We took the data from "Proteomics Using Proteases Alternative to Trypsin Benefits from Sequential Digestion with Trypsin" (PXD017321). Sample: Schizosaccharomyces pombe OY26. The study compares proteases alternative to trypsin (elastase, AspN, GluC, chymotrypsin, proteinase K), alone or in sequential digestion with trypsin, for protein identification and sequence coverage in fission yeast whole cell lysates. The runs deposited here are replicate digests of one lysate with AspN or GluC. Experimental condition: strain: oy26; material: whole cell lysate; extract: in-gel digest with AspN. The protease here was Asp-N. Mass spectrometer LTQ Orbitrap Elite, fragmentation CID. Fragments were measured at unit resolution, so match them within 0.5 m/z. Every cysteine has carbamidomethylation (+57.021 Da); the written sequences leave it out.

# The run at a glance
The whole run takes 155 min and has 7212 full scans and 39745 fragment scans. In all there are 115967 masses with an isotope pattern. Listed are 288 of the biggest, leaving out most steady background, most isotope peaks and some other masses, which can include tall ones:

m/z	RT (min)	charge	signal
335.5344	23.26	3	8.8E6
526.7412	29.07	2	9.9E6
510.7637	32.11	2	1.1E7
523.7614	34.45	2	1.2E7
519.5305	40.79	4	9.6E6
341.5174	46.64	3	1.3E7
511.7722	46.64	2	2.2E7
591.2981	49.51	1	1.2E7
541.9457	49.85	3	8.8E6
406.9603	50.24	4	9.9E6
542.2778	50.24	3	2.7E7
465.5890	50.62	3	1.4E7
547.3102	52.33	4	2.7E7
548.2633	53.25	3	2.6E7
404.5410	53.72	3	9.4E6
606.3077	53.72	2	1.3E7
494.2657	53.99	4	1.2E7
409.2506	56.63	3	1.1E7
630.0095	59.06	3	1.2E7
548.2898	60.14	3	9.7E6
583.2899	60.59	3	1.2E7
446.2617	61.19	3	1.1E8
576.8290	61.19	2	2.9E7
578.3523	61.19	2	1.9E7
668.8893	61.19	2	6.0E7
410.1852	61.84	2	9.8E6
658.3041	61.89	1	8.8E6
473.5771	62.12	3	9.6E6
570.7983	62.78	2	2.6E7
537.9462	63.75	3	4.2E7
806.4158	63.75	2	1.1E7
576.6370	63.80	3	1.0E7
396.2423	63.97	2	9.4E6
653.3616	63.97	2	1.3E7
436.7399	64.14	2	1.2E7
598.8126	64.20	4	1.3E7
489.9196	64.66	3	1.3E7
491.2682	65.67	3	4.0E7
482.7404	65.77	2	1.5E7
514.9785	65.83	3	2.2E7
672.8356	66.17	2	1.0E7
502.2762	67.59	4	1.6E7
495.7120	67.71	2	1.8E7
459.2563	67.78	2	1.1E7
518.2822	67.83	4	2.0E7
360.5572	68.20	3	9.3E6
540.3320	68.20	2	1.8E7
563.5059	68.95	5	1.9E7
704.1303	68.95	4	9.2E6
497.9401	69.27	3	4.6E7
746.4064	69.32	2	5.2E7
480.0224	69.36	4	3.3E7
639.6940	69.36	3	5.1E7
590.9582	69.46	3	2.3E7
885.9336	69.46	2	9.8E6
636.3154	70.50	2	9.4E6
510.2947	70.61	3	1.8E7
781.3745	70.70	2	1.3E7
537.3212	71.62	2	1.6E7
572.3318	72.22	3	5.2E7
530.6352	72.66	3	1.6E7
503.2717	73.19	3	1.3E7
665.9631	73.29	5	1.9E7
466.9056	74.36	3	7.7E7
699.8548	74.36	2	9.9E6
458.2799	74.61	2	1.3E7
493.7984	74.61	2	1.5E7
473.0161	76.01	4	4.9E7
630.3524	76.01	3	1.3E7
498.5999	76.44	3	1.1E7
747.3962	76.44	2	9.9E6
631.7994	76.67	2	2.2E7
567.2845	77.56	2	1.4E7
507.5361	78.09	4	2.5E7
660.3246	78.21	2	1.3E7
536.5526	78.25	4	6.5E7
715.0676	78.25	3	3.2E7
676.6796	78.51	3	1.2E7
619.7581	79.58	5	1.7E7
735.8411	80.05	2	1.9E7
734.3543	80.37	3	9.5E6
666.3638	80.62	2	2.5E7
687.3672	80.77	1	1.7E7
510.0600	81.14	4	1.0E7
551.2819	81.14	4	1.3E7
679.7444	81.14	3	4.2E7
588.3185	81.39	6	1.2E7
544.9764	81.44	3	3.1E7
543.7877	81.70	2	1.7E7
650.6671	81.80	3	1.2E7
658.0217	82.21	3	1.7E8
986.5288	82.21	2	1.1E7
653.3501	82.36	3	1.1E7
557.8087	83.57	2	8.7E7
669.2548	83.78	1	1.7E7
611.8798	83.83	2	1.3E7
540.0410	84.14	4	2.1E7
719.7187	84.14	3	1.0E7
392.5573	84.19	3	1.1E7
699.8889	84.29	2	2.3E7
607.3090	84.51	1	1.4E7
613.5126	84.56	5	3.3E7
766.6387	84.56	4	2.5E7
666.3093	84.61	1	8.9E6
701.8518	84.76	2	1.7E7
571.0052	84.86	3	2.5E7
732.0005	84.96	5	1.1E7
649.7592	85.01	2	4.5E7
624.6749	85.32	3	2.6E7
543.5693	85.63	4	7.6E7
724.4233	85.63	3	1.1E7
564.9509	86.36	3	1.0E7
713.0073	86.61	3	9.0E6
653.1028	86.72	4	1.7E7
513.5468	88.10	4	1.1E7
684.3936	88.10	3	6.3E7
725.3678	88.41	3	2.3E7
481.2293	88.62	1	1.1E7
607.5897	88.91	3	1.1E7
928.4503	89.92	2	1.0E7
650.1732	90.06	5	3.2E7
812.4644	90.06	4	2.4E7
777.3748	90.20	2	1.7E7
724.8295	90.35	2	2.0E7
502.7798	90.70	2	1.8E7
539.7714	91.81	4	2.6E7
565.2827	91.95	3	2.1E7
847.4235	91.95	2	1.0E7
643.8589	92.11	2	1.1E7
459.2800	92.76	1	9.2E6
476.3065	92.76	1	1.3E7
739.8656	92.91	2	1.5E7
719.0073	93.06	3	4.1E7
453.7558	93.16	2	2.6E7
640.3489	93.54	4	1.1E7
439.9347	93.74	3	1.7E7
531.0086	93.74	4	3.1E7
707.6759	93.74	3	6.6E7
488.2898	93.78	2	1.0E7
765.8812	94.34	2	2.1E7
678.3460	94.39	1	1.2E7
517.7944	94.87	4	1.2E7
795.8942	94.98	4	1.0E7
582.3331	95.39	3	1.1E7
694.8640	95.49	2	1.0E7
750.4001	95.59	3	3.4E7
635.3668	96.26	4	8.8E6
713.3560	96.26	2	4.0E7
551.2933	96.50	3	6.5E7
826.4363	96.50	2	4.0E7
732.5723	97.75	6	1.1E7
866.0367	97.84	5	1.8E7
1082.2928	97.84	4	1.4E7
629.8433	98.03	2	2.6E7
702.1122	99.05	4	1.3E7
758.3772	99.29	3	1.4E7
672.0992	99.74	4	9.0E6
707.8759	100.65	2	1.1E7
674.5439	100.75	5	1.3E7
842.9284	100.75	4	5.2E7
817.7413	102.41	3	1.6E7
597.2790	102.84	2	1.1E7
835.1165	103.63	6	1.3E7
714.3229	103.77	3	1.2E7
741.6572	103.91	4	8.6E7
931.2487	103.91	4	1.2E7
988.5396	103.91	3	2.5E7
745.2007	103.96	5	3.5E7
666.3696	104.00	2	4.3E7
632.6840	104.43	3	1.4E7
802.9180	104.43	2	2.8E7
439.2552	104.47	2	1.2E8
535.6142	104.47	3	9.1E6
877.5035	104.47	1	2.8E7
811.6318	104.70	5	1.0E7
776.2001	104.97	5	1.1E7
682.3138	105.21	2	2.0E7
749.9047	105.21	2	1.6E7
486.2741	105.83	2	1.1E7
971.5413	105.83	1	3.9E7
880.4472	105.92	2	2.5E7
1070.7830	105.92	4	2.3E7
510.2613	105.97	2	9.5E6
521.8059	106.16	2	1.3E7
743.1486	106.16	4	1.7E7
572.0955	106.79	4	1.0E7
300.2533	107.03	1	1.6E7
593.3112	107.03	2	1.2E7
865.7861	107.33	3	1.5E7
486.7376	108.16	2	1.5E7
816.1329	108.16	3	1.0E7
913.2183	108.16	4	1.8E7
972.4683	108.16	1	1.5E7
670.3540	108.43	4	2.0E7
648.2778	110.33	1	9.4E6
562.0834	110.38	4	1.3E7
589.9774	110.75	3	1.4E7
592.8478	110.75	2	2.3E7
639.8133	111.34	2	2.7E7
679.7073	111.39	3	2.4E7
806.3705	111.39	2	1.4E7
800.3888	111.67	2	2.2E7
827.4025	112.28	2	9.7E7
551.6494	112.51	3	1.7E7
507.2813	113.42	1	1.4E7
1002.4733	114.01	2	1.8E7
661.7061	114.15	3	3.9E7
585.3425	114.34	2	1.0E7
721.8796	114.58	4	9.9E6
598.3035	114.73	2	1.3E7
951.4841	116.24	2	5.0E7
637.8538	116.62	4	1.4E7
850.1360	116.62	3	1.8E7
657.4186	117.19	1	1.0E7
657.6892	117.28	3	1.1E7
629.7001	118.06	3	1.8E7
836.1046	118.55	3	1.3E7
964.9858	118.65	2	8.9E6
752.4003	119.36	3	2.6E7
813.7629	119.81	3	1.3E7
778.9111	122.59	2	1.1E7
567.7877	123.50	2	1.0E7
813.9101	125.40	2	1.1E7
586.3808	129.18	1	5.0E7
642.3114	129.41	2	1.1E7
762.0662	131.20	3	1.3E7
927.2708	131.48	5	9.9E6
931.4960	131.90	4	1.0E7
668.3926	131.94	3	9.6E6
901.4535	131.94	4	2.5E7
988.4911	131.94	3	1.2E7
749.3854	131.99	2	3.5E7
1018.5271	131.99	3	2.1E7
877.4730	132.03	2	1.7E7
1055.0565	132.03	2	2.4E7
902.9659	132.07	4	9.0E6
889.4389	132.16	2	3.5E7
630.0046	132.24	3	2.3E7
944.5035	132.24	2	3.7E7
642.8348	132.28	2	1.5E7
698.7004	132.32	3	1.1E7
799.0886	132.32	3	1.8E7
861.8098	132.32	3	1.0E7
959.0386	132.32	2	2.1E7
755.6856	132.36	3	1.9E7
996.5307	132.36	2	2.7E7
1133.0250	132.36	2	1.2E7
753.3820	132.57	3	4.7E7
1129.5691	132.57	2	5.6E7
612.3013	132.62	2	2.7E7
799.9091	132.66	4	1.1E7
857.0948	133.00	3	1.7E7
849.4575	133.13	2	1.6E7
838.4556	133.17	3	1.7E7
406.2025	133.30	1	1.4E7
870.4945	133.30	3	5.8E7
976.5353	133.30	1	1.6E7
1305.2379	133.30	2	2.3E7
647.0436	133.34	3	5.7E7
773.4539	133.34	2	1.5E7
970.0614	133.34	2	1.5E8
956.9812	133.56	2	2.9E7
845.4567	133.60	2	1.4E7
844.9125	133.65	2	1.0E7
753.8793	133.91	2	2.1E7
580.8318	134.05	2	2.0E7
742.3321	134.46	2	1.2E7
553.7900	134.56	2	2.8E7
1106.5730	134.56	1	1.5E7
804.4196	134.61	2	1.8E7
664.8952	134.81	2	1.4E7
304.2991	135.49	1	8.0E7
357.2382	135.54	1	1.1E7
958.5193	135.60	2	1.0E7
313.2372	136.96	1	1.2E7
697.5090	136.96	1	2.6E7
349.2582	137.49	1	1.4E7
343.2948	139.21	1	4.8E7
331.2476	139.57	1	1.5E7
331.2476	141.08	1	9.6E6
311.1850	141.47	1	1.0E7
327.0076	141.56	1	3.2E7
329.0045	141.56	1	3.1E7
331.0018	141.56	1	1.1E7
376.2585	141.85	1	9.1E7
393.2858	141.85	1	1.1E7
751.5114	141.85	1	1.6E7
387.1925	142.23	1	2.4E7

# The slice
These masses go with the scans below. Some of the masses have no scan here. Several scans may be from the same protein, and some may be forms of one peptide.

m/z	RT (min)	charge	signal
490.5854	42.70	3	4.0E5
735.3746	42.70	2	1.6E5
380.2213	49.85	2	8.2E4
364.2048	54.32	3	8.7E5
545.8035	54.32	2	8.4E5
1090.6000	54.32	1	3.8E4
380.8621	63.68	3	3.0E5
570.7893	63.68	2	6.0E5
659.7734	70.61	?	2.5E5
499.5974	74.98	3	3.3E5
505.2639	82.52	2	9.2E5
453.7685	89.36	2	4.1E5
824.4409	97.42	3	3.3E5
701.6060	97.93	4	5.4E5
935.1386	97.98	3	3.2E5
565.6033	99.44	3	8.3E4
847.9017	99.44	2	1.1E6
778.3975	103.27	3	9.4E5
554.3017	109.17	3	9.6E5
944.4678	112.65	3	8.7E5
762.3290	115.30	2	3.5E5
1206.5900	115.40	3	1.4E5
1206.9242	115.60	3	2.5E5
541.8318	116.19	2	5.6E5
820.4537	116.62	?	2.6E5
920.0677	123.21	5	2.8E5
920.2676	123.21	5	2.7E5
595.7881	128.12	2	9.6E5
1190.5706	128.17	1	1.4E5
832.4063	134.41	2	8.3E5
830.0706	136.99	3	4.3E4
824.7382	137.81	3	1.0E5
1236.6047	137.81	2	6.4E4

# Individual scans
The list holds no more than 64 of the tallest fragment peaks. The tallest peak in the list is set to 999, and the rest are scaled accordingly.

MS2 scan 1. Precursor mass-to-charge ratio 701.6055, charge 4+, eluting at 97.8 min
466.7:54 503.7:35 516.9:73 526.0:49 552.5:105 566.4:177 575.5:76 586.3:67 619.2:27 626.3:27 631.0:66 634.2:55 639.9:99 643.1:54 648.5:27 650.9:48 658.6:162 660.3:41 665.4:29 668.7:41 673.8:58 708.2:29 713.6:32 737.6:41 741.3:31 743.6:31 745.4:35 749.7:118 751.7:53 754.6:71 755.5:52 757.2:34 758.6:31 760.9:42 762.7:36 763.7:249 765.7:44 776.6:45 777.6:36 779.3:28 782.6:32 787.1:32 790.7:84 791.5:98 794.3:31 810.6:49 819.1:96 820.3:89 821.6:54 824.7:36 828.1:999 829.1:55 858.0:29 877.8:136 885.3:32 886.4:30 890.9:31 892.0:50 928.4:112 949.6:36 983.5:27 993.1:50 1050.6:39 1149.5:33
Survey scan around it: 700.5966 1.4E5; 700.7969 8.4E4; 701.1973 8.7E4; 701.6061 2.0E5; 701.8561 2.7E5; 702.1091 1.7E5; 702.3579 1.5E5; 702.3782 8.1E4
Assignments:
m/z 763.7: y13++
m/z 828.1: y14++
m/z 552.5: y14+++
m/z 877.8: y15++
m/z 928.4: y16++
m/z 586.3: b5
m/z 1050.6: b9
m/z 1149.5: b10
m/z 639.9: b11++
m/z 566.4: b10-H2O++
m/z 819.1: y14-H2O++ or b21-H2O+++
Call: DRAQDYAETVEQPEVWSRLAKAQL
Reliability: 99%
Other contenders: none in contention
Source protein: Probable clathrin heavy chain (chc1, Q10161)

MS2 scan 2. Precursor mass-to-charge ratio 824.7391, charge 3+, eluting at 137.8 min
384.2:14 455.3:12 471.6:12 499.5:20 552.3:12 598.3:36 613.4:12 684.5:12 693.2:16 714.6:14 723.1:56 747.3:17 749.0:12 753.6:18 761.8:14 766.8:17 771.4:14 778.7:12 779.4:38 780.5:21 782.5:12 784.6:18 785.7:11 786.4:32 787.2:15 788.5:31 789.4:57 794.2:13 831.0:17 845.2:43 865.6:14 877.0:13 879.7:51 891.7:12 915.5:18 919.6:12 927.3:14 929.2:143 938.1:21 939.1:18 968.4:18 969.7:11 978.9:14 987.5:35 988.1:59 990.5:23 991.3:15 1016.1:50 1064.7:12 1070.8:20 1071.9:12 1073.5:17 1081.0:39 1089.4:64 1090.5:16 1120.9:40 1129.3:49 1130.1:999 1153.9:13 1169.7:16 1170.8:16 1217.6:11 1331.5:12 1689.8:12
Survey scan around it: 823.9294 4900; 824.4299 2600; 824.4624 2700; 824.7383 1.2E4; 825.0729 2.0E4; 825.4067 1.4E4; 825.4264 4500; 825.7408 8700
Assignments:
m/z 598.3: y6
m/z 990.5: b8
m/z 1089.4: b9
m/z 723.1: b12++
m/z 779.4: b13++
m/z 845.2: b14++
m/z 938.1: b16++
m/z 987.5: b17++
m/z 1016.1: b18++
m/z 789.4: y15-H2O++
m/z 879.7: b15-H2O++
m/z 929.2: b16-H2O++
m/z 991.3: b8 M+1
m/z 1090.5: b9 M+1
Call: DIDCDEELVQNLLMSVVGQVPV
Reliability: 90%
Other contenders: none in contention
Source protein: Probable clathrin heavy chain (chc1, Q10161)

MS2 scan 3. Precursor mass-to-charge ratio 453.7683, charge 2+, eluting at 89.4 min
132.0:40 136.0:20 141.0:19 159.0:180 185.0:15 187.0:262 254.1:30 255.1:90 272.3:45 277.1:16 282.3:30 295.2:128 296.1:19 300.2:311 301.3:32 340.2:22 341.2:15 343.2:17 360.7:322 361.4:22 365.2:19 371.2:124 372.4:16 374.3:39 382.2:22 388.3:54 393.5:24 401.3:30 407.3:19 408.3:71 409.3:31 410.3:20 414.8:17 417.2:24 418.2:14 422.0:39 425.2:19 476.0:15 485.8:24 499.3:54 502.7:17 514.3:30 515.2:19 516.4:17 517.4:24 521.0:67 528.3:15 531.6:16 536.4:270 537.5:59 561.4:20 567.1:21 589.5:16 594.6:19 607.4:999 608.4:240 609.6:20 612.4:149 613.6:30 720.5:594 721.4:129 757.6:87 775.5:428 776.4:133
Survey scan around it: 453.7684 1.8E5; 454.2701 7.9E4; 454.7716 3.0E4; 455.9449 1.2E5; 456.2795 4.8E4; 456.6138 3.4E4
Assignments:
m/z 132.0: y1
m/z 295.2: y2
m/z 408.3: y3
m/z 536.4: y4
m/z 607.4: y5
m/z 720.5: y6
m/z 360.7: y6++
m/z 187.0: b2
m/z 300.2: b3
m/z 371.2: b4
m/z 499.3: b5
m/z 612.4: b6
m/z 775.5: b7
m/z 282.3: b3-H2O
m/z 757.6: b7-H2O
m/z 159.0: a2
m/z 272.3: a3
m/z 372.4: b4 M+1
m/z 537.5: y4 M+1
m/z 608.4: y5 M+1
m/z 613.6: b6 M+1
m/z 721.4: y6 M+1
m/z 776.4: b7 M+1
Call: DALAKIYI
Reliability: 99%
Other contenders: none in contention
Source protein: Probable clathrin heavy chain (chc1, Q10161)

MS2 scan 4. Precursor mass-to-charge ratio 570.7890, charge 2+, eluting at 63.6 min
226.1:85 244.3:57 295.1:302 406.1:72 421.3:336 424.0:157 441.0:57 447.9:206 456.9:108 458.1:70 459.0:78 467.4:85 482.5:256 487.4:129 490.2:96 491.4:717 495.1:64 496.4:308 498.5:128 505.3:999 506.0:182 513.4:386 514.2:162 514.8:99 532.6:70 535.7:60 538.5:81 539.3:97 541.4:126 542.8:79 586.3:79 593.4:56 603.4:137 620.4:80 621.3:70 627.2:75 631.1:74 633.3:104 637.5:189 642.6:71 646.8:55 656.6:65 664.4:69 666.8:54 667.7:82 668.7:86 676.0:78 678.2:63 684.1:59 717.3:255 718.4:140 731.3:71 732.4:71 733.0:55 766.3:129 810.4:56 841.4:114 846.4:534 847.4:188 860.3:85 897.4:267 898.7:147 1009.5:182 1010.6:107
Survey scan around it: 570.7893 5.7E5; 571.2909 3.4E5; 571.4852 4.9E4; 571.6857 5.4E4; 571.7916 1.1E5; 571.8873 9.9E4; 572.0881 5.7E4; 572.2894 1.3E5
Assignments:
m/z 295.1: y2
m/z 810.4: y6
m/z 897.4: y7
m/z 513.4: y8++
m/z 487.4: b4
m/z 586.3: b5
m/z 717.3: b6
m/z 846.4: b7
m/z 1009.5: b8
m/z 505.3: b8++
m/z 226.1: b2-H2O
m/z 718.4: b6 M+1
m/z 847.4: b7 M+1
m/z 1010.6: b8 M+1
Call: DKSRVMEYI
Reliability: 99%
Other contenders: none in contention
Source protein: Probable clathrin heavy chain (chc1, Q10161)

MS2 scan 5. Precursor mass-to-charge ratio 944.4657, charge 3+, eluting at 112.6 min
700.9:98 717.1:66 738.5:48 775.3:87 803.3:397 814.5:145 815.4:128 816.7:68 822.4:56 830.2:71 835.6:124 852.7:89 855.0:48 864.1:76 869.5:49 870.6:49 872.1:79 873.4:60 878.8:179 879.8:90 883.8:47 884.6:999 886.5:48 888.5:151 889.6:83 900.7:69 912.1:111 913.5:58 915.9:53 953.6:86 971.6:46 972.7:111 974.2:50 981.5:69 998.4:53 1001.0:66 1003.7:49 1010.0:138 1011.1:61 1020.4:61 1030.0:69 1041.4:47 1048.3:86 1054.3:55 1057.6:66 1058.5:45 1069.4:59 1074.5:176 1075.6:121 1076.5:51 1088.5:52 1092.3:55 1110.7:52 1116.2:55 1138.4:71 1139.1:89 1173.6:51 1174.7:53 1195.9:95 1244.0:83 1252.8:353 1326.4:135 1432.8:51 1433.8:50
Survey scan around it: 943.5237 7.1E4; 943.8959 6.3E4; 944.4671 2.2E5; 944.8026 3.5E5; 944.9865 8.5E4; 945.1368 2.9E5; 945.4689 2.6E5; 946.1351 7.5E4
Assignments:
m/z 1074.5: y8
m/z 1173.6: y9
m/z 972.7: y16++
m/z 1110.7: y18++
m/z 775.3: b7
m/z 888.5: b8
m/z 1003.7: b9
m/z 1432.8: b13
m/z 1010.0: b18++
m/z 814.5: y6 or y13++
m/z 889.6: b8 M+1
m/z 1075.6: y8 M+1
m/z 1433.8: b13 M+1
Call: DALAKIYIDSNNNPEVFLKENNFY
Reliability: 90%
Other contenders: none in contention
Source protein: Probable clathrin heavy chain (chc1, Q10161)

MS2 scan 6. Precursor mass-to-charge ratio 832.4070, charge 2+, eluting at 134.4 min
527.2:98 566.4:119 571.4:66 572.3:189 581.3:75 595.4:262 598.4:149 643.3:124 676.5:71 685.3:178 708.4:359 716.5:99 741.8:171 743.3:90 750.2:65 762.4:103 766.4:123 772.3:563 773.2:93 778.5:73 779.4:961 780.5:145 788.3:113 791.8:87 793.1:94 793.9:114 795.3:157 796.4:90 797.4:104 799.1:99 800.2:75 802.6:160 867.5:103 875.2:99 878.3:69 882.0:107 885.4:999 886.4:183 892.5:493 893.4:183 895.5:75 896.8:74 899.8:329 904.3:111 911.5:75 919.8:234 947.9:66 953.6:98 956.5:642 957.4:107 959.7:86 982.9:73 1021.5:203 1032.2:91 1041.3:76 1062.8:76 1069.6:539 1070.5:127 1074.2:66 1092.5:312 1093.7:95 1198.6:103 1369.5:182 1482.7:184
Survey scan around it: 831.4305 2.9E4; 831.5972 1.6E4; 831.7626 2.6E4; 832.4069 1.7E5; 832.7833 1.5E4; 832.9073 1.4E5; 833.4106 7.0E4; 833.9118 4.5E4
Assignments:
m/z 595.4: y5
m/z 708.4: y6
m/z 779.4: y7
m/z 892.5: y8
m/z 1021.5: y9
m/z 1092.5: y10
m/z 572.3: b5
m/z 643.3: b6
m/z 772.3: b7
m/z 885.4: b8
m/z 956.5: b9
m/z 1069.6: b10
m/z 1198.6: b11
m/z 1369.5: b13
m/z 1482.7: b14
m/z 773.2: b7 M+1
m/z 780.5: y7 M+1
m/z 886.4: b8 M+1
m/z 893.4: y8 M+1
m/z 957.4: b9 M+1
m/z 1070.5: b10 M+1
m/z 1093.7: y10 M+1
Call: DVDEIAEIAIENGLY
Reliability: 99%
Other contenders: none in contention
Source protein: Probable clathrin heavy chain (chc1, Q10161)

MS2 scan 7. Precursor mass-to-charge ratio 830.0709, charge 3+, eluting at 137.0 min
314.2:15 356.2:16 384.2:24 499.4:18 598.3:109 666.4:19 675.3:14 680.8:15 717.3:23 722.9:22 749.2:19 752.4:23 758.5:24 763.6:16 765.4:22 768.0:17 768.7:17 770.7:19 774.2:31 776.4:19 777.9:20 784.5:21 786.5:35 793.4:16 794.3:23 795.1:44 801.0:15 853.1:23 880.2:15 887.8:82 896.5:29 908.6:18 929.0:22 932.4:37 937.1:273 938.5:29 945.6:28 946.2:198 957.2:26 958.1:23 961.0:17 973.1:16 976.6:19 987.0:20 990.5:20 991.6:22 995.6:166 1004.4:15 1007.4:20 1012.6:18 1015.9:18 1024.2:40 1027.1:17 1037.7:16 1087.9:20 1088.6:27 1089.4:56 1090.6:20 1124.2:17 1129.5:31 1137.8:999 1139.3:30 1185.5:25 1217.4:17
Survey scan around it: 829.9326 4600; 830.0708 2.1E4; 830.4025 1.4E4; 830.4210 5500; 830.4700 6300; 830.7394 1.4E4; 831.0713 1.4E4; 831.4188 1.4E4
Compared with scan 2, the neutral mass is about 16.00 Da heavier. The peaks in common include scan 2's b8, b9, b12++ and y6. Moved by the same mass, divided by the ion's charge: scan 2's b14++ to 853.1, b16++ to 946.2, b17++ to 995.6, b18++ to 1024.2.
Assignments:
m/z 598.3: y6
m/z 784.5: y8
m/z 990.5: b8
m/z 1089.4: b9
m/z 722.9: b12++
m/z 853.1: b14++
m/z 896.5: b15++
m/z 946.2: b16++
m/z 995.6: b17++
m/z 1024.2: b18++
m/z 1087.9: b19++
m/z 1137.8: b20++
m/z 937.1: b16-H2O++
m/z 887.8: b15-H2O++ or b15-NH3++
Call: DIDCDEELVQNLLM[+15.9949]SVVGQVPV
Reliability: 90%
Other contenders: none in contention
Source protein: Probable clathrin heavy chain (chc1, Q10161)

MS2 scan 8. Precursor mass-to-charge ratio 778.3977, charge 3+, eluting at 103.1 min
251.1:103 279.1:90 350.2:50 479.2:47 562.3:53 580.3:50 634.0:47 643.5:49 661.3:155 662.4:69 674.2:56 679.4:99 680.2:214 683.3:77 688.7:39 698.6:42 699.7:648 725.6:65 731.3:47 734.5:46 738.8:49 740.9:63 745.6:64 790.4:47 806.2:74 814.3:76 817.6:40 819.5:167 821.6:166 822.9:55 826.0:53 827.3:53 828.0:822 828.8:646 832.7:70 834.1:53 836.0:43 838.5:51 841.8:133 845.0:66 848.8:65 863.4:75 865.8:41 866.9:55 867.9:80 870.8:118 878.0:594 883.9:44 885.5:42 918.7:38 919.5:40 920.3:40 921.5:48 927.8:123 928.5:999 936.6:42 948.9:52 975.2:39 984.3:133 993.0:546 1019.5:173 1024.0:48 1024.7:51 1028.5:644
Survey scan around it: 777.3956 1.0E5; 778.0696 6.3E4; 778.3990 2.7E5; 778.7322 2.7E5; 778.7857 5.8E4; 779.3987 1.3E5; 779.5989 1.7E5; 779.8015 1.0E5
Compared with scan 1, this peptide measures about 470.22 Da lighter. The peaks in common include scan 1's y14++. Moved by the same mass: scan 1's b9 to 580.3 (b5 here), b10 to 679.4 (b6 here).
Assignments:
m/z 643.5: y6
m/z 699.7: y12++
m/z 828.0: y14++
m/z 927.8: y16++
m/z 279.1: b2
m/z 350.2: b3
m/z 479.2: b4
m/z 580.3: b5
m/z 679.4: b6
m/z 562.3: b5-H2O
m/z 661.3: b6-H2O
m/z 790.4: b7-H2O
m/z 251.1: a2
m/z 993.0: y17++ or b17-H2O++
m/z 1019.5: y18-H2O++ or y18-NH3++
m/z 1028.5: y18++ or b18-H2O++
m/z 662.4: b6-H2O M+1
Call: DYAETVEQPEVWSRLAKAQL
Reliability: 90%
Other contenders: none in contention
Source protein: Probable clathrin heavy chain (chc1, Q10161)

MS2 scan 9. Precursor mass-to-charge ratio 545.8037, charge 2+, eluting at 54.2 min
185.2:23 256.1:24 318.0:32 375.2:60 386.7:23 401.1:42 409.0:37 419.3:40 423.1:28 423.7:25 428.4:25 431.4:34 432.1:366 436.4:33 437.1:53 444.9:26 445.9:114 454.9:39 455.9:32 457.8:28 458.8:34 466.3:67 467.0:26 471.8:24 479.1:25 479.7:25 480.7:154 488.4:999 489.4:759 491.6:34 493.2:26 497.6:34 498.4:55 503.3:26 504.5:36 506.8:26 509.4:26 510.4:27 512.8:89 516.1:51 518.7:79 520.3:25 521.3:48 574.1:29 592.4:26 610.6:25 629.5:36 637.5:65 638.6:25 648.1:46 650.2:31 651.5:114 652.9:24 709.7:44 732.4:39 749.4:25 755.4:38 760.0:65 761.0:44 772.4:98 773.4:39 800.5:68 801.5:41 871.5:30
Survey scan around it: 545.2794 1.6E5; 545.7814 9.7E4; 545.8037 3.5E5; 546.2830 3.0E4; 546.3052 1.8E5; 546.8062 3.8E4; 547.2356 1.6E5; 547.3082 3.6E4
Assignments:
m/z 498.4: y4
m/z 488.4: y8++
m/z 437.1: b4
m/z 749.4: b6
m/z 480.7: b8++
m/z 637.5: y5-NH3
m/z 800.5: y6-NH3
m/z 871.5: y7-NH3
m/z 185.2: b2-H2O
m/z 256.1: b3-H2O
m/z 732.4: b6-NH3
m/z 638.6: y5-NH3 M+1
m/z 801.5: y6-NH3 M+1
Call: DSAYRRPLL
Reliability: 99%
Other contenders: none in contention
Source protein: Probable clathrin heavy chain (chc1, Q10161)

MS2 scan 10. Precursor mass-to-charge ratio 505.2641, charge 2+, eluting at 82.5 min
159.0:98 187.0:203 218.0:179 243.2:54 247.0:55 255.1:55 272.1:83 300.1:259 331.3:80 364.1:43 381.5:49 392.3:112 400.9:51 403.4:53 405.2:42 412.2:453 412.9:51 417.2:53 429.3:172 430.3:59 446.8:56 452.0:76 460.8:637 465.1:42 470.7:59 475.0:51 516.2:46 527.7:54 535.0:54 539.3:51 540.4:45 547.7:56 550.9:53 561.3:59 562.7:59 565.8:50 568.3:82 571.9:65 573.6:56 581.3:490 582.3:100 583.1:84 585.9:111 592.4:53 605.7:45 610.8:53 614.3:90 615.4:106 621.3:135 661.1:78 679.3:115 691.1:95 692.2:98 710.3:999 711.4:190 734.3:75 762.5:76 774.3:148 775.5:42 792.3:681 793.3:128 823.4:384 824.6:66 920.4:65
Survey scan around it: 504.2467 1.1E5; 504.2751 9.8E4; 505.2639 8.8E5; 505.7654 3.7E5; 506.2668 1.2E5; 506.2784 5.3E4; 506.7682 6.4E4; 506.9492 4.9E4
Assignments:
m/z 218.0: y2
m/z 331.3: y3
m/z 581.3: y5
m/z 710.3: y6
m/z 823.4: y7
m/z 412.2: y7++
m/z 187.0: b2
m/z 300.1: b3
m/z 429.3: b4
m/z 516.2: b5
m/z 679.3: b6
m/z 792.3: b7
m/z 920.4: b8
m/z 460.8: b8++
m/z 774.3: b7-H2O
m/z 159.0: a2
m/z 272.1: a3
m/z 430.3: b4 M+1
m/z 582.3: y5 M+1
m/z 711.4: y6 M+1
m/z 775.5: b7-H2O M+1
m/z 793.3: b7 M+1
m/z 824.6: y7 M+1
Call: DAIESYLKA
Reliability: 99%
Other contenders: none in contention
Source protein: Probable clathrin heavy chain (chc1, Q10161)

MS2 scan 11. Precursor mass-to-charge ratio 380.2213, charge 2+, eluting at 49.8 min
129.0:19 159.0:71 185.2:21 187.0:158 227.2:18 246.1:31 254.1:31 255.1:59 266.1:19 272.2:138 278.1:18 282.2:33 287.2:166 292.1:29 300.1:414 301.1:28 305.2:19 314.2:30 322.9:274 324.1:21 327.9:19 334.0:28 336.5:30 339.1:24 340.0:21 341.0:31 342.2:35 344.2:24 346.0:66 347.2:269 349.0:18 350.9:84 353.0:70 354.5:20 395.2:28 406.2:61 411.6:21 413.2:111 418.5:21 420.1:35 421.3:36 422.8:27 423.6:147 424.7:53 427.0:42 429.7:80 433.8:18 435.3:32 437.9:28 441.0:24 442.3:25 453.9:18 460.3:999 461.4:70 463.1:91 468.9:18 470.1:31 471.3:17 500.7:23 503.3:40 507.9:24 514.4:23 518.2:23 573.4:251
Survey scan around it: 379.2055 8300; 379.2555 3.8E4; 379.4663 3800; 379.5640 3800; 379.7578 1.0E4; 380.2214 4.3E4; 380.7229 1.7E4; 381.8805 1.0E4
Assignments:
m/z 246.1: y2
m/z 347.2: y3
m/z 460.3: y4
m/z 573.4: y5
m/z 287.2: y5++
m/z 322.9: y6++
m/z 187.0: b2
m/z 300.1: b3
m/z 413.2: b4
m/z 514.4: b5
m/z 442.3: y4-H2O
m/z 282.2: b3-H2O
m/z 395.2: b4-H2O
m/z 159.0: a2
m/z 272.2: a3
m/z 461.4: y4 M+1
Call: DAIITAR
Reliability: 98%
Other contenders: none in contention
Source protein: Probable clathrin heavy chain (chc1, Q10161) (or a close relative)

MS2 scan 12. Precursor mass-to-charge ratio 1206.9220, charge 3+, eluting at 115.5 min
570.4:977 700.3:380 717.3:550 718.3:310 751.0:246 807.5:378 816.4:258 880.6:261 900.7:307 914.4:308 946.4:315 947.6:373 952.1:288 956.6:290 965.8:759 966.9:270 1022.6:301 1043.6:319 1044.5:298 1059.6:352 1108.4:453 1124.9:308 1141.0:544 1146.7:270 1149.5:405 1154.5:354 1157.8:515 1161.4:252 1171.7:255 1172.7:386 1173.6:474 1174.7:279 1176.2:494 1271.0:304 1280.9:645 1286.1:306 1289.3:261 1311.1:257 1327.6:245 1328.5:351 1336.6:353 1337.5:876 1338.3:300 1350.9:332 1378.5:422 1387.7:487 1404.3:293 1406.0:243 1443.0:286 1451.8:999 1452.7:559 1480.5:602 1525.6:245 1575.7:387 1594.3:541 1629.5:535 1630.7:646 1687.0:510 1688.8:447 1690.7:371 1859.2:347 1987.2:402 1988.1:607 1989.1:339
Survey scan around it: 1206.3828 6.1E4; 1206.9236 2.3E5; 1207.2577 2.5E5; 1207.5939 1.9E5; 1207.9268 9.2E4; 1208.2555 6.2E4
Assignments:
m/z 717.3: y7
m/z 946.4: y9
m/z 1059.6: y10
m/z 1988.1: y20
m/z 1525.6: y30++
m/z 570.4: b5
m/z 914.4: b8
m/z 1043.6: b9
m/z 1172.7: b10
m/z 816.4: b15++
m/z 1688.8: b16
m/z 880.6: b17++
m/z 965.8: b19++
m/z 1108.4: b22++
m/z 1280.9: b25++
m/z 1337.5: b26++
m/z 1451.8: b28++
m/z 1480.5: b29++
m/z 1594.3: b31++
m/z 1687.0: b33++
m/z 1171.7: y24-H2O++
m/z 751.0: b14-H2O++
m/z 956.6: b19-H2O++
m/z 1443.0: b28-H2O++
m/z 1387.7: b27++ or y13-NH3
m/z 718.3: y7 M+1
m/z 1989.1: y20 M+1
Call: DRQAVKSEEESASTIGAGILGN[+0.9840]TLMLTQGPMANNN
Reliability: 25%
Other contenders: DRQ[+0.9840]AVKSEEESASTIGAGILGNTLMLTQGPMANNN (20%); DR[+0.9840]QAVKSEEESASTIGAGILGNTLMLTQGPMANNN (15%)
The peaks do not settle the modification site.
Source protein: Probable clathrin heavy chain (chc1, Q10161), if the peptide is right

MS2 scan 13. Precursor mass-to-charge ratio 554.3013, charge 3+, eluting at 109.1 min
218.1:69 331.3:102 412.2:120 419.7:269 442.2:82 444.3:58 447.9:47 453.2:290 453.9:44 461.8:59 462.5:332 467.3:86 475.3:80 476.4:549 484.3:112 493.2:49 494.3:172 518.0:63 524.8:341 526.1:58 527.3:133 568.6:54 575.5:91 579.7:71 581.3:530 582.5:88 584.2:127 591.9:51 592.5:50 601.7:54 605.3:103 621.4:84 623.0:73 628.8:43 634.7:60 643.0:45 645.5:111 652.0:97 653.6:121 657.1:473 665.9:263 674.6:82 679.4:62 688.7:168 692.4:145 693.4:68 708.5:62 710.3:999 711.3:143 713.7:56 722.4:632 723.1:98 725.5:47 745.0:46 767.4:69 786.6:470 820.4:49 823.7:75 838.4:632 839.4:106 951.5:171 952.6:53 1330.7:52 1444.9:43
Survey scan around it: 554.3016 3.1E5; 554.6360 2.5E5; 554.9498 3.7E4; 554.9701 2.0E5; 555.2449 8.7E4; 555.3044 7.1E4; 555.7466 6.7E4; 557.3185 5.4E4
Relative to scan 10, the neutral mass is about 651.37 Da heavier. Recurring here: scan 10's y2, y3, y5, y6 and y7++. Moved by the same mass, divided by the ion's charge: that scan's b2 to 838.4 (b8 here), b3 to 951.5 (b9 here), b6 to 1330.7 (b12 here), b8++ to 786.6 (b14++ here).
Assignments:
m/z 218.1: y2
m/z 331.3: y3
m/z 494.3: y4
m/z 581.3: y5
m/z 710.3: y6
m/z 412.2: y7++
m/z 447.9: y8++
m/z 688.7: y12++
m/z 745.0: y13++
m/z 442.2: b4
m/z 767.4: b7
m/z 838.4: b8
m/z 419.7: b8++
m/z 951.5: b9
m/z 476.4: b9++
m/z 584.2: b11++
m/z 1330.7: b12
m/z 665.9: b12++
m/z 722.4: b13++
m/z 786.6: b14++
m/z 524.8: b14+++
m/z 692.4: y6-H2O
m/z 679.4: y12-H2O++
m/z 820.4: b8-H2O
m/z 467.3: b9-H2O++
m/z 575.5: b11-H2O++
m/z 657.1: b12-H2O++
m/z 527.3: a5
m/z 582.5: y5 M+1
m/z 711.3: y6 M+1
m/z 839.4: b8 M+1
m/z 952.6: b9 M+1
Call: DGIRIPDAIESYLKA
Reliability: 99%
Other contenders: none in contention
Source protein: Probable clathrin heavy chain (chc1, Q10161)

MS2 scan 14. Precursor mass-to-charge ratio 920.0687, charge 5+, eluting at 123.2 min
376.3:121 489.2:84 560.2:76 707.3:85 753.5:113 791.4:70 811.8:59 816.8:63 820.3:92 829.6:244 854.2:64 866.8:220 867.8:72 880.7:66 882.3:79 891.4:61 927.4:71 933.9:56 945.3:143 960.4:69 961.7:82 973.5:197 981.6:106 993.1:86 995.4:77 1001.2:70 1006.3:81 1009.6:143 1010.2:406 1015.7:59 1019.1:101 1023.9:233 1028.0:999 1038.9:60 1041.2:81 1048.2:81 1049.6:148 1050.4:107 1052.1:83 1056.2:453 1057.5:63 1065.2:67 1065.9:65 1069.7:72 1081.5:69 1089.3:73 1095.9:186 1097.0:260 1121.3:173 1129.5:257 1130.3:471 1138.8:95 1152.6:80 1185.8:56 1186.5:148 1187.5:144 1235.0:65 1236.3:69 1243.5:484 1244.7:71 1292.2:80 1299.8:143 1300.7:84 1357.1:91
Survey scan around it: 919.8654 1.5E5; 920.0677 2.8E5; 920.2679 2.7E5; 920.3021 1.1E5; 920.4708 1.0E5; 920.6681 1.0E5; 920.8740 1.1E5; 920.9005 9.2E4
Assignments:
m/z 1049.6: y17++
m/z 1186.5: y19++
m/z 1243.5: y20++
m/z 1299.8: y21++
m/z 866.8: y21+++
m/z 1095.9: y28+++
m/z 376.3: b3
m/z 489.2: b4
m/z 560.2: b5
m/z 707.3: b6
m/z 820.3: b7
m/z 891.4: b8
m/z 1056.2: b19++
Call: DPYLAFIAYEKGGNDTEIINLCNENSMFKQLARYLLKRS isolated at M+1
Reliability: 85%
Other contenders: none in contention
Source protein: Probable clathrin heavy chain (chc1, Q10161)

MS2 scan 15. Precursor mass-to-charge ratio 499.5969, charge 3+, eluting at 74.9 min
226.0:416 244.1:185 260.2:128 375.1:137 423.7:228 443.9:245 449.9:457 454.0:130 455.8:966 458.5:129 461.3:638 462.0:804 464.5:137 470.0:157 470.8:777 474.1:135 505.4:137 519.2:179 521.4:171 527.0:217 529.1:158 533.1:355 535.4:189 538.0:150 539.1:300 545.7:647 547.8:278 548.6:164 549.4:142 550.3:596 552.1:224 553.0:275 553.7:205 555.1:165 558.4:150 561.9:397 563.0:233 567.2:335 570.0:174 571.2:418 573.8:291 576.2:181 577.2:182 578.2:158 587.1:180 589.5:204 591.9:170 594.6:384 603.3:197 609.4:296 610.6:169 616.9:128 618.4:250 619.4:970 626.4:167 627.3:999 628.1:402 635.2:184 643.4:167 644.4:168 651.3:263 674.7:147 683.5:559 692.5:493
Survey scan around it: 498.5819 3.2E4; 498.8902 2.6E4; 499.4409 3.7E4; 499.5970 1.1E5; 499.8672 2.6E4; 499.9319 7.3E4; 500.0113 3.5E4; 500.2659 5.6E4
Assignments:
m/z 260.2: y2
m/z 375.1: y3
m/z 651.3: y5
m/z 627.3: y10++
m/z 423.7: b7++
m/z 505.4: b8++
m/z 561.9: b9++
m/z 619.4: b10++
m/z 683.5: b11++
m/z 244.1: b2 or b4++
Call: DKSRVMEYIDKL
Reliability: 99%
Other contenders: none in contention
Source protein: Probable clathrin heavy chain (chc1, Q10161)

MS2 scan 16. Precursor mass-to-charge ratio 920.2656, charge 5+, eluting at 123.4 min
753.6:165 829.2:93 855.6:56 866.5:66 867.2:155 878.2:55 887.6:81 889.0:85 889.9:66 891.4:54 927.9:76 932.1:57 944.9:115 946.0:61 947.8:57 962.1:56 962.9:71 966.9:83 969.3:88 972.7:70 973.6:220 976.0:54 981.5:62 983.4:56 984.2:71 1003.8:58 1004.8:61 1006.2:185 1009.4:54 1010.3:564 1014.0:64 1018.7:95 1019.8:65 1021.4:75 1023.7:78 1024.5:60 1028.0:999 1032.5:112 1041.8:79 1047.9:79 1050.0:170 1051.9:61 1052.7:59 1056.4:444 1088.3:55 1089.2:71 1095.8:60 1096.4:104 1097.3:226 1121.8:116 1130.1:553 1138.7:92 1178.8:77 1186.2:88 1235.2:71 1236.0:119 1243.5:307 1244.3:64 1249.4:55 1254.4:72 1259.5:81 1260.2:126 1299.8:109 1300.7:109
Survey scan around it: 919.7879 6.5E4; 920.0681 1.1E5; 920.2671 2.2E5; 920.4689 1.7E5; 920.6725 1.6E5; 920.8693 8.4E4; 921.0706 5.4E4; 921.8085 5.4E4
Assignments:
m/z 1050.0: y17++
m/z 1130.1: y18++
m/z 1243.5: y20++
m/z 891.4: b8
m/z 1056.4: b19++
Call: DPYLAFIAYEKGGNDTEIINLCN[+0.9840]ENSMFKQLARYLLKRS isolated at M+1
Reliability: 50%
Other contenders: DPYLAFIAYEKGGNDTEIINLCNEN[+0.9840]SMFKQLARYLLKRS isolated at M+1 (20%); DPYLAFIAYEKGGNDTEIIN[+0.9840]LCNENSMFKQLARYLLKRS isolated at M+1 (5%); DPYLAFIAYEKGGNDTEIINLCNENSMFKQ[+0.9840]LARYLLKRS isolated at M+1 (5%)
Source protein: Probable clathrin heavy chain (chc1, Q10161)

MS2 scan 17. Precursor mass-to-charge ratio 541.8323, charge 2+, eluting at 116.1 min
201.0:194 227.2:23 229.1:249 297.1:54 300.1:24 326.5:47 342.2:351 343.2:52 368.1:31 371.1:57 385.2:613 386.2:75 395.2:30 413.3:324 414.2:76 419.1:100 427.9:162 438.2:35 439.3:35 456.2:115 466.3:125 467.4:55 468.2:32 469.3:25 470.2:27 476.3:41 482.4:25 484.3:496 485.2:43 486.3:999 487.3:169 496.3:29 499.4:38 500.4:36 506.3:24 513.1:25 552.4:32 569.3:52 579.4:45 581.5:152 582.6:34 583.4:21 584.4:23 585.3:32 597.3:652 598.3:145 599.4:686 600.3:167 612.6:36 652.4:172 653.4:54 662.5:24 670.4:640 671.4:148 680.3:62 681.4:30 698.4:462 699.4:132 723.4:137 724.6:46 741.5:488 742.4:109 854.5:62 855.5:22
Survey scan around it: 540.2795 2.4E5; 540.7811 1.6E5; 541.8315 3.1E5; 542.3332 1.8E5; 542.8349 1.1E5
Assignments:
m/z 385.2: y3
m/z 486.3: y4
m/z 599.4: y5
m/z 670.4: y6
m/z 741.5: y7
m/z 854.5: y8
m/z 427.9: y8++
m/z 229.1: b2
m/z 342.2: b3
m/z 413.3: b4
m/z 484.3: b5
m/z 597.3: b6
m/z 698.4: b7
m/z 652.4: y6-H2O
m/z 723.4: y7-H2O
m/z 395.2: b4-H2O
m/z 466.3: b5-H2O
m/z 579.4: b6-H2O
m/z 680.3: b7-H2O
m/z 201.0: a2
m/z 456.2: a5
m/z 386.2: y3 M+1
m/z 414.2: b4 M+1
m/z 485.2: b5 M+1
m/z 487.3: y4 M+1
m/z 598.3: b6 M+1
m/z 600.3: y5 M+1
m/z 671.4: y6 M+1
m/z 681.4: b7-H2O M+1
m/z 699.4: b7 M+1
m/z 742.4: y7 M+1
m/z 855.5: y8 M+1
Call: DLLAALTPRI
Reliability: 99%
Other contenders: none in contention
Source protein: Probable clathrin heavy chain (chc1, Q10161)

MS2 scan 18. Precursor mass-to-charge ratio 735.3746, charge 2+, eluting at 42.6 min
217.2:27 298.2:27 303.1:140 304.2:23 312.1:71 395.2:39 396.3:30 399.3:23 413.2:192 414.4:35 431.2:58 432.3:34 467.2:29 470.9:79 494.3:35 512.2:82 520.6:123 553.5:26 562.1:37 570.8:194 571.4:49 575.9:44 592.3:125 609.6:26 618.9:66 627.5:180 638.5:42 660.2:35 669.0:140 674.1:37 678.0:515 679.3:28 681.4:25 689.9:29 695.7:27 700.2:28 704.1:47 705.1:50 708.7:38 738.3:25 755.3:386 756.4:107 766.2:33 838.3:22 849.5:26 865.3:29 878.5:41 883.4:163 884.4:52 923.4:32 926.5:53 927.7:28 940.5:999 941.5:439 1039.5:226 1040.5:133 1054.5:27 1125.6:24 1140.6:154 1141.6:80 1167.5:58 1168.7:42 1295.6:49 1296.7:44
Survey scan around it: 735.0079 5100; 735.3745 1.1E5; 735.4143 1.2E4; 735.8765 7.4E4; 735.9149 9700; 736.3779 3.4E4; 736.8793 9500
Assignments:
m/z 303.1: y2
m/z 432.3: y3
m/z 592.3: y4
m/z 755.3: y5
m/z 883.4: y6
m/z 940.5: y7
m/z 470.9: y7++
m/z 1039.5: y8
m/z 520.6: y8++
m/z 1140.6: y9
m/z 570.8: y9++
m/z 627.5: y10++
m/z 678.0: y11++
m/z 217.2: b2
m/z 431.2: b4
m/z 878.5: b8
m/z 1167.5: b10
m/z 1295.6: b11
m/z 738.3: y5-NH3
m/z 923.4: y7-NH3
m/z 669.0: y11-H2O++
m/z 312.1: b3-H2O
m/z 413.2: b4-H2O
m/z 512.2: b5-H2O
m/z 414.4: b4-H2O M+1
m/z 756.4: y5 M+1
m/z 884.4: y6 M+1
m/z 941.5: y7 M+1
m/z 1040.5: y8 M+1
m/z 1141.6: y9 M+1
m/z 1296.7: b11 M+1
Call: DTLTVGKYCEKR
Reliability: 99%
Other contenders: none in contention
Source protein: Probable clathrin heavy chain (chc1, Q10161)

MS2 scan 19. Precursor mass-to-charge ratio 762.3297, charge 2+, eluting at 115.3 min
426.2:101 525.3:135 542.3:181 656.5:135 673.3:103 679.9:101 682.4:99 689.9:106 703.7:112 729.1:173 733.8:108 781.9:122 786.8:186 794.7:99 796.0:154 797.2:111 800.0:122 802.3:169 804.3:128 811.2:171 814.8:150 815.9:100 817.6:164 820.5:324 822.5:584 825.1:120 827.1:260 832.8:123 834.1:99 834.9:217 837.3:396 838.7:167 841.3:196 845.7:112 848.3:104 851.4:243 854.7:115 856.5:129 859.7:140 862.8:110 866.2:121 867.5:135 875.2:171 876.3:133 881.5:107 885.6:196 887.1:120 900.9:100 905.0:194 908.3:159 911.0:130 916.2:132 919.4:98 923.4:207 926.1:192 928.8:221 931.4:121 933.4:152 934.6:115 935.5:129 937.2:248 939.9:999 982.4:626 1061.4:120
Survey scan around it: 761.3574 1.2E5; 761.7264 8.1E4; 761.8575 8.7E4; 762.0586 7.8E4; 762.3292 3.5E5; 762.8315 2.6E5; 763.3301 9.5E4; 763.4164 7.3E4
Assignments:
m/z 851.4: y7
m/z 982.4: y8
m/z 542.3: b6
m/z 673.3: b7
m/z 804.3: b8
m/z 933.4: b9
m/z 1061.4: b10
m/z 426.2: b5-NH3
m/z 525.3: b6-NH3
m/z 934.6: b9 M+1
Call: DNAAAVMMEQPEAF
Reliability: 90%
Other contenders: none in contention
Source protein: Probable clathrin heavy chain (chc1, Q10161)

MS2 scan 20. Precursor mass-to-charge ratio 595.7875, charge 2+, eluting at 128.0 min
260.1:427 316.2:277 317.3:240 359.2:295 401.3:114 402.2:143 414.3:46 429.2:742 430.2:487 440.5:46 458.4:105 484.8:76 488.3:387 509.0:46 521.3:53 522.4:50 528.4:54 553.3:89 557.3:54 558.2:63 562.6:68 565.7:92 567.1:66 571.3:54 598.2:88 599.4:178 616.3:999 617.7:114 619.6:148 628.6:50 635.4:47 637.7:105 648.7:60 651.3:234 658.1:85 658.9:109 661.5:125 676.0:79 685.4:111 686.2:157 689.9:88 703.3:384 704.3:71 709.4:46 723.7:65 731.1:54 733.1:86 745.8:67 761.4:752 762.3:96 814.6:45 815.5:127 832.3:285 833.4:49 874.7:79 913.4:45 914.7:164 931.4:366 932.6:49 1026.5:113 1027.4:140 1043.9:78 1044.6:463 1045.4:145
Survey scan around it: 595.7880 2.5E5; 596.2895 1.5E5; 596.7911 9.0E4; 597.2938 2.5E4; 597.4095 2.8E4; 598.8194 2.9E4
Assignments:
m/z 260.1: y2
m/z 359.2: y3
m/z 488.3: y4
m/z 761.4: y6
m/z 616.3: b5
m/z 703.3: b6
m/z 832.3: b7
m/z 931.4: b8
m/z 1044.6: b9
m/z 557.3: y5-H2O
m/z 598.2: b5-H2O
m/z 685.4: b6-H2O
m/z 686.2: b6-NH3
m/z 913.4: b8-H2O
m/z 1026.5: b9-H2O
m/z 1027.4: b9-NH3
m/z 402.2: a4
m/z 704.3: b6 M+1
m/z 762.3: y6 M+1
m/z 833.4: b7 M+1
m/z 1045.4: b9 M+1
Call: DSNLWSEVLQ
Reliability: 99%
Other contenders: none in contention
Source protein: Probable clathrin heavy chain (chc1, Q10161)

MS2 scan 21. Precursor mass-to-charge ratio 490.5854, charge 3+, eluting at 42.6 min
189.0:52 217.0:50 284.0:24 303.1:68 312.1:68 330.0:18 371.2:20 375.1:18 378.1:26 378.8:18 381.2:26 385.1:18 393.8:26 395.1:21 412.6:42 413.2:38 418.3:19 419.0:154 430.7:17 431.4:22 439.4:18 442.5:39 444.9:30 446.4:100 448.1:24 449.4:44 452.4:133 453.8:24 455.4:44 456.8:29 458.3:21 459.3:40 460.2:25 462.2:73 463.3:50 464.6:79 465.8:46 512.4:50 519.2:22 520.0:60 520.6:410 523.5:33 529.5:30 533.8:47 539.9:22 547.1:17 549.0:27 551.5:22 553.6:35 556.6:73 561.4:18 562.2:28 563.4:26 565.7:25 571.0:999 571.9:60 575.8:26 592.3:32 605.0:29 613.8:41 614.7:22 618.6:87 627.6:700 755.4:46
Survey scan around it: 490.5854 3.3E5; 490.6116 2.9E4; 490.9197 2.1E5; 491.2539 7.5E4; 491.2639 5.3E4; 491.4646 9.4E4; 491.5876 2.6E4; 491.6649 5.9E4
Same neutral mass as scan 18, at another charge and at about the same time. Recurring here: scan 18's b2, y2, y4, y5, y8++, y9++ and y10++.
Assignments:
m/z 303.1: y2
m/z 592.3: y4
m/z 755.4: y5
m/z 520.6: y8++
m/z 571.0: y9++
m/z 627.6: y10++
m/z 419.0: y10+++
m/z 452.4: y11+++
m/z 217.0: b2
m/z 446.4: y11-H2O+++
m/z 189.0: a2
m/z 618.6: y10-H2O++ or y10-NH3++
Call: DTLTVGKYCEKR
Reliability: 99%
Other contenders: none in contention
Source protein: Probable clathrin heavy chain (chc1, Q10161)

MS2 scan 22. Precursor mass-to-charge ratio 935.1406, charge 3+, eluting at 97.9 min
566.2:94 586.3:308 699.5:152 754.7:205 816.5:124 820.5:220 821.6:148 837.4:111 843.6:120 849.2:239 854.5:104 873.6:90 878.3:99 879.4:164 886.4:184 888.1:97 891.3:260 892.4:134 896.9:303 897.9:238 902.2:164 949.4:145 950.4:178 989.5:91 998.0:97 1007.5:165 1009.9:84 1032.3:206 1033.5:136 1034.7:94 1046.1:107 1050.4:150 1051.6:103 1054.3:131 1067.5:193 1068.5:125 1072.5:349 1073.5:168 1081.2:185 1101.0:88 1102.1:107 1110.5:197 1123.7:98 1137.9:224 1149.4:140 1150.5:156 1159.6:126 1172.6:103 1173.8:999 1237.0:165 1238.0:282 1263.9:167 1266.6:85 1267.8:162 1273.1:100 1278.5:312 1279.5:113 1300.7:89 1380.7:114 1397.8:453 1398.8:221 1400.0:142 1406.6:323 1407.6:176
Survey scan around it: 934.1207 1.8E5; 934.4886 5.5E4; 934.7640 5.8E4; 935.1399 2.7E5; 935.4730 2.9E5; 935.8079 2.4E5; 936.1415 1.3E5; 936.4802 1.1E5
Same neutral mass as scan 1, in a different charge state and at about the same time. The peaks in common include scan 1's b5, b9 and b10.
Assignments:
m/z 886.4: y8
m/z 1072.5: y9
m/z 1300.7: y11
m/z 1397.8: y12
m/z 699.5: y12++
m/z 1266.6: y22++
m/z 896.9: y23+++
m/z 586.3: b5
m/z 820.5: b7
m/z 949.4: b8
m/z 1050.4: b9
m/z 1149.4: b10
m/z 1278.5: b11
m/z 1406.6: b12
m/z 1081.2: b18++
m/z 1137.9: b19++
m/z 1237.0: b21++
m/z 821.6: b7 M+1
m/z 1051.6: b9 M+1
m/z 1073.5: y9 M+1
m/z 1279.5: b11 M+1
m/z 1398.8: y12 M+1
m/z 1407.6: b12 M+1
Call: DRAQDYAETVEQPEVWSRLAKAQL
Reliability: 99%
Other contenders: none in contention
Source protein: Probable clathrin heavy chain (chc1, Q10161)

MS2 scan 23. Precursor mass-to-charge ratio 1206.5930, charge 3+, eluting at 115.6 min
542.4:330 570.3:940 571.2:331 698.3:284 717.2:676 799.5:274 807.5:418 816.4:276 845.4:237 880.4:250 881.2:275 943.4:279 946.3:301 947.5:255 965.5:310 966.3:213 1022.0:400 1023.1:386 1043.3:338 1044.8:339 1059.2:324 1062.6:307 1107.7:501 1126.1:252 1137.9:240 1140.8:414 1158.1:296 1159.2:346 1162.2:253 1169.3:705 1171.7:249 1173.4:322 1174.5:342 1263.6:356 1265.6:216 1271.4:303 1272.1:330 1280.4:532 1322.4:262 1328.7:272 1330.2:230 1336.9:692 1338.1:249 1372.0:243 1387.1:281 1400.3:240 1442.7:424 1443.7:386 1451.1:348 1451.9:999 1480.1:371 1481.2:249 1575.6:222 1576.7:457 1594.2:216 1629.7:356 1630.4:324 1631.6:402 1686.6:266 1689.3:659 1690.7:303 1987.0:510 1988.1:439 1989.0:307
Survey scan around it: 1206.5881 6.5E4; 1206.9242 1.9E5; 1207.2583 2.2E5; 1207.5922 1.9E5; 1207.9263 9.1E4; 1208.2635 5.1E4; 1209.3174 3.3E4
Assignments:
m/z 717.2: y7
m/z 845.4: y8
m/z 946.3: y9
m/z 1059.2: y10
m/z 1575.6: y15
m/z 1987.0: y20
m/z 570.3: b5
m/z 698.3: b6
m/z 1043.3: b9
m/z 1631.6: b15
m/z 816.4: b15++
m/z 880.4: b17++
m/z 965.5: b19++
m/z 1022.0: b20++
m/z 1107.7: b22++
m/z 1158.1: b23++
m/z 1280.4: b25++
m/z 1336.9: b26++
m/z 1387.1: b27++
m/z 1451.1: b28++
m/z 1480.1: b29++
m/z 1594.2: b31++
m/z 1629.7: b32++
m/z 1686.6: b33++
m/z 571.2: b5 M+1
m/z 1988.1: y20 M+1
Call: DRQAVKSEEESASTIGAGILGNTLMLTQGPMANNN
Reliability: 99%
Other contenders: none in contention
Source protein: Probable clathrin heavy chain (chc1, Q10161)

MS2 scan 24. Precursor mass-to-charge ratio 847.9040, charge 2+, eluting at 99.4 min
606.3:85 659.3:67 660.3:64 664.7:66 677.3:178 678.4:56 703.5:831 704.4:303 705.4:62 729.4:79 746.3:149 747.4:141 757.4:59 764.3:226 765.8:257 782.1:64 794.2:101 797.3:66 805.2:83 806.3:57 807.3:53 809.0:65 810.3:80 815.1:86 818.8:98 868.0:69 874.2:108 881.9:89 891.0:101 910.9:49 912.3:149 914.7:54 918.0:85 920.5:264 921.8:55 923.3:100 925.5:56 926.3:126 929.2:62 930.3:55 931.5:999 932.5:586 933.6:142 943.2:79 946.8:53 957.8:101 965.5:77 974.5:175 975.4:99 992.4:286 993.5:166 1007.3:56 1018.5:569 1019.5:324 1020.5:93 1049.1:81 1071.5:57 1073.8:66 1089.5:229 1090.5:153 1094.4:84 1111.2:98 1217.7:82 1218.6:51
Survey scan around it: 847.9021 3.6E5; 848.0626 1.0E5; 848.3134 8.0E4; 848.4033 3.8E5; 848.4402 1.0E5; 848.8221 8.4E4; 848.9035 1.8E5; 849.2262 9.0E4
Assignments:
m/z 703.5: y6
m/z 931.5: y8
m/z 1018.5: y9
m/z 1217.7: y11
m/z 677.3: b6
m/z 764.3: b7
m/z 992.4: b9
m/z 659.3: b6-H2O
m/z 746.3: b7-H2O
m/z 974.5: b9-H2O
m/z 606.3: y5 or b5
m/z 1089.5: y10 or b10
m/z 678.4: b6 M+1
m/z 704.4: y6 M+1
m/z 932.5: y8 M+1
m/z 993.5: b9 M+1
m/z 1019.5: y9 M+1
m/z 1218.6: y11 M+1
Call: DSFQQASPMPRLGNF
Reliability: 99%
Other contenders: none in contention
Source protein: Probable clathrin heavy chain (chc1, Q10161)

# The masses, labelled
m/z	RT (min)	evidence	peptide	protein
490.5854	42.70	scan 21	DTLTVGKYCEKR	chc1
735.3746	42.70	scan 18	DTLTVGKYCEKR	chc1
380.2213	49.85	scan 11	DAIITAR	chc1 (or a close relative)
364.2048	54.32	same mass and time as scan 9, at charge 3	DSAYRRPLL	chc1
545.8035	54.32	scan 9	DSAYRRPLL	chc1
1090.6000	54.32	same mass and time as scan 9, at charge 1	DSAYRRPLL	chc1
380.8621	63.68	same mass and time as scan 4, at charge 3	DKSRVMEYI	chc1
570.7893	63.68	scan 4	DKSRVMEYI	chc1
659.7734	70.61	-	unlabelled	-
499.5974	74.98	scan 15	DKSRVMEYIDKL	chc1
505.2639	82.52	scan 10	DAIESYLKA	chc1
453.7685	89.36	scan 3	DALAKIYI	chc1
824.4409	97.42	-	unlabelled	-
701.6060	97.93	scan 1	DRAQDYAETVEQPEVWSRLAKAQL	chc1
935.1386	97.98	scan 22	DRAQDYAETVEQPEVWSRLAKAQL	chc1
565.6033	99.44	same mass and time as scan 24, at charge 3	DSFQQASPMPRLGNF	chc1
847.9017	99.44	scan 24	DSFQQASPMPRLGNF	chc1
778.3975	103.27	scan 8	DYAETVEQPEVWSRLAKAQL	chc1
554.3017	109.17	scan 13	DGIRIPDAIESYLKA	chc1
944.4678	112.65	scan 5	DALAKIYIDSNNNPEVFLKENNFY	chc1
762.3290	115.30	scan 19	DNAAAVMMEQPEAF	chc1
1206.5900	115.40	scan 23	DRQAVKSEEESASTIGAGILGNTLMLTQGPMANNN	chc1
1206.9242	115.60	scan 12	DRQAVKSEEESASTIGAGILGN[+0.9840]TLMLTQGPMANNN (only a guess)	chc1, if the peptide is right
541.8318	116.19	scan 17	DLLAALTPRI	chc1
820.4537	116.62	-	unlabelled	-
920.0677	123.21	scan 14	DPYLAFIAYEKGGNDTEIINLCNENSMFKQLARYLLKRS isolated at M+1	chc1
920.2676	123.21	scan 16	DPYLAFIAYEKGGNDTEIINLCN[+0.9840]ENSMFKQLARYLLKRS isolated at M+1 (uncertain)	chc1
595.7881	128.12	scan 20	DSNLWSEVLQ	chc1
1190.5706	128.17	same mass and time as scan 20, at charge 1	DSNLWSEVLQ	chc1
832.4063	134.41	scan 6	DVDEIAEIAIENGLY	chc1
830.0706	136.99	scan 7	DIDCDEELVQNLLM[+15.9949]SVVGQVPV	chc1
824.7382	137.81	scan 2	DIDCDEELVQNLLMSVVGQVPV	chc1
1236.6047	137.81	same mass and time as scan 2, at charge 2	DIDCDEELVQNLLMSVVGQVPV	chc1

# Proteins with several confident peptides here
- Scans 1, 2, 3, 4, 5, 6, 7, 8, 9, 10, 11, 13, 14, 15, 16, 17, 18, 19, 20, 21, 22, 23 and 24: 19 peptides of Probable clathrin heavy chain (chc1, Q10161). These scans cover residues 818-839, 874-967, 1032-1043, 1047-1061, 1089-1127, 1368-1381, 1416-1425, 1531-1537, 1614-1648 and 1652-1666 of its 1666 residues. 1 of the peptides could also come from a close relative. Scan 12 may belong here too.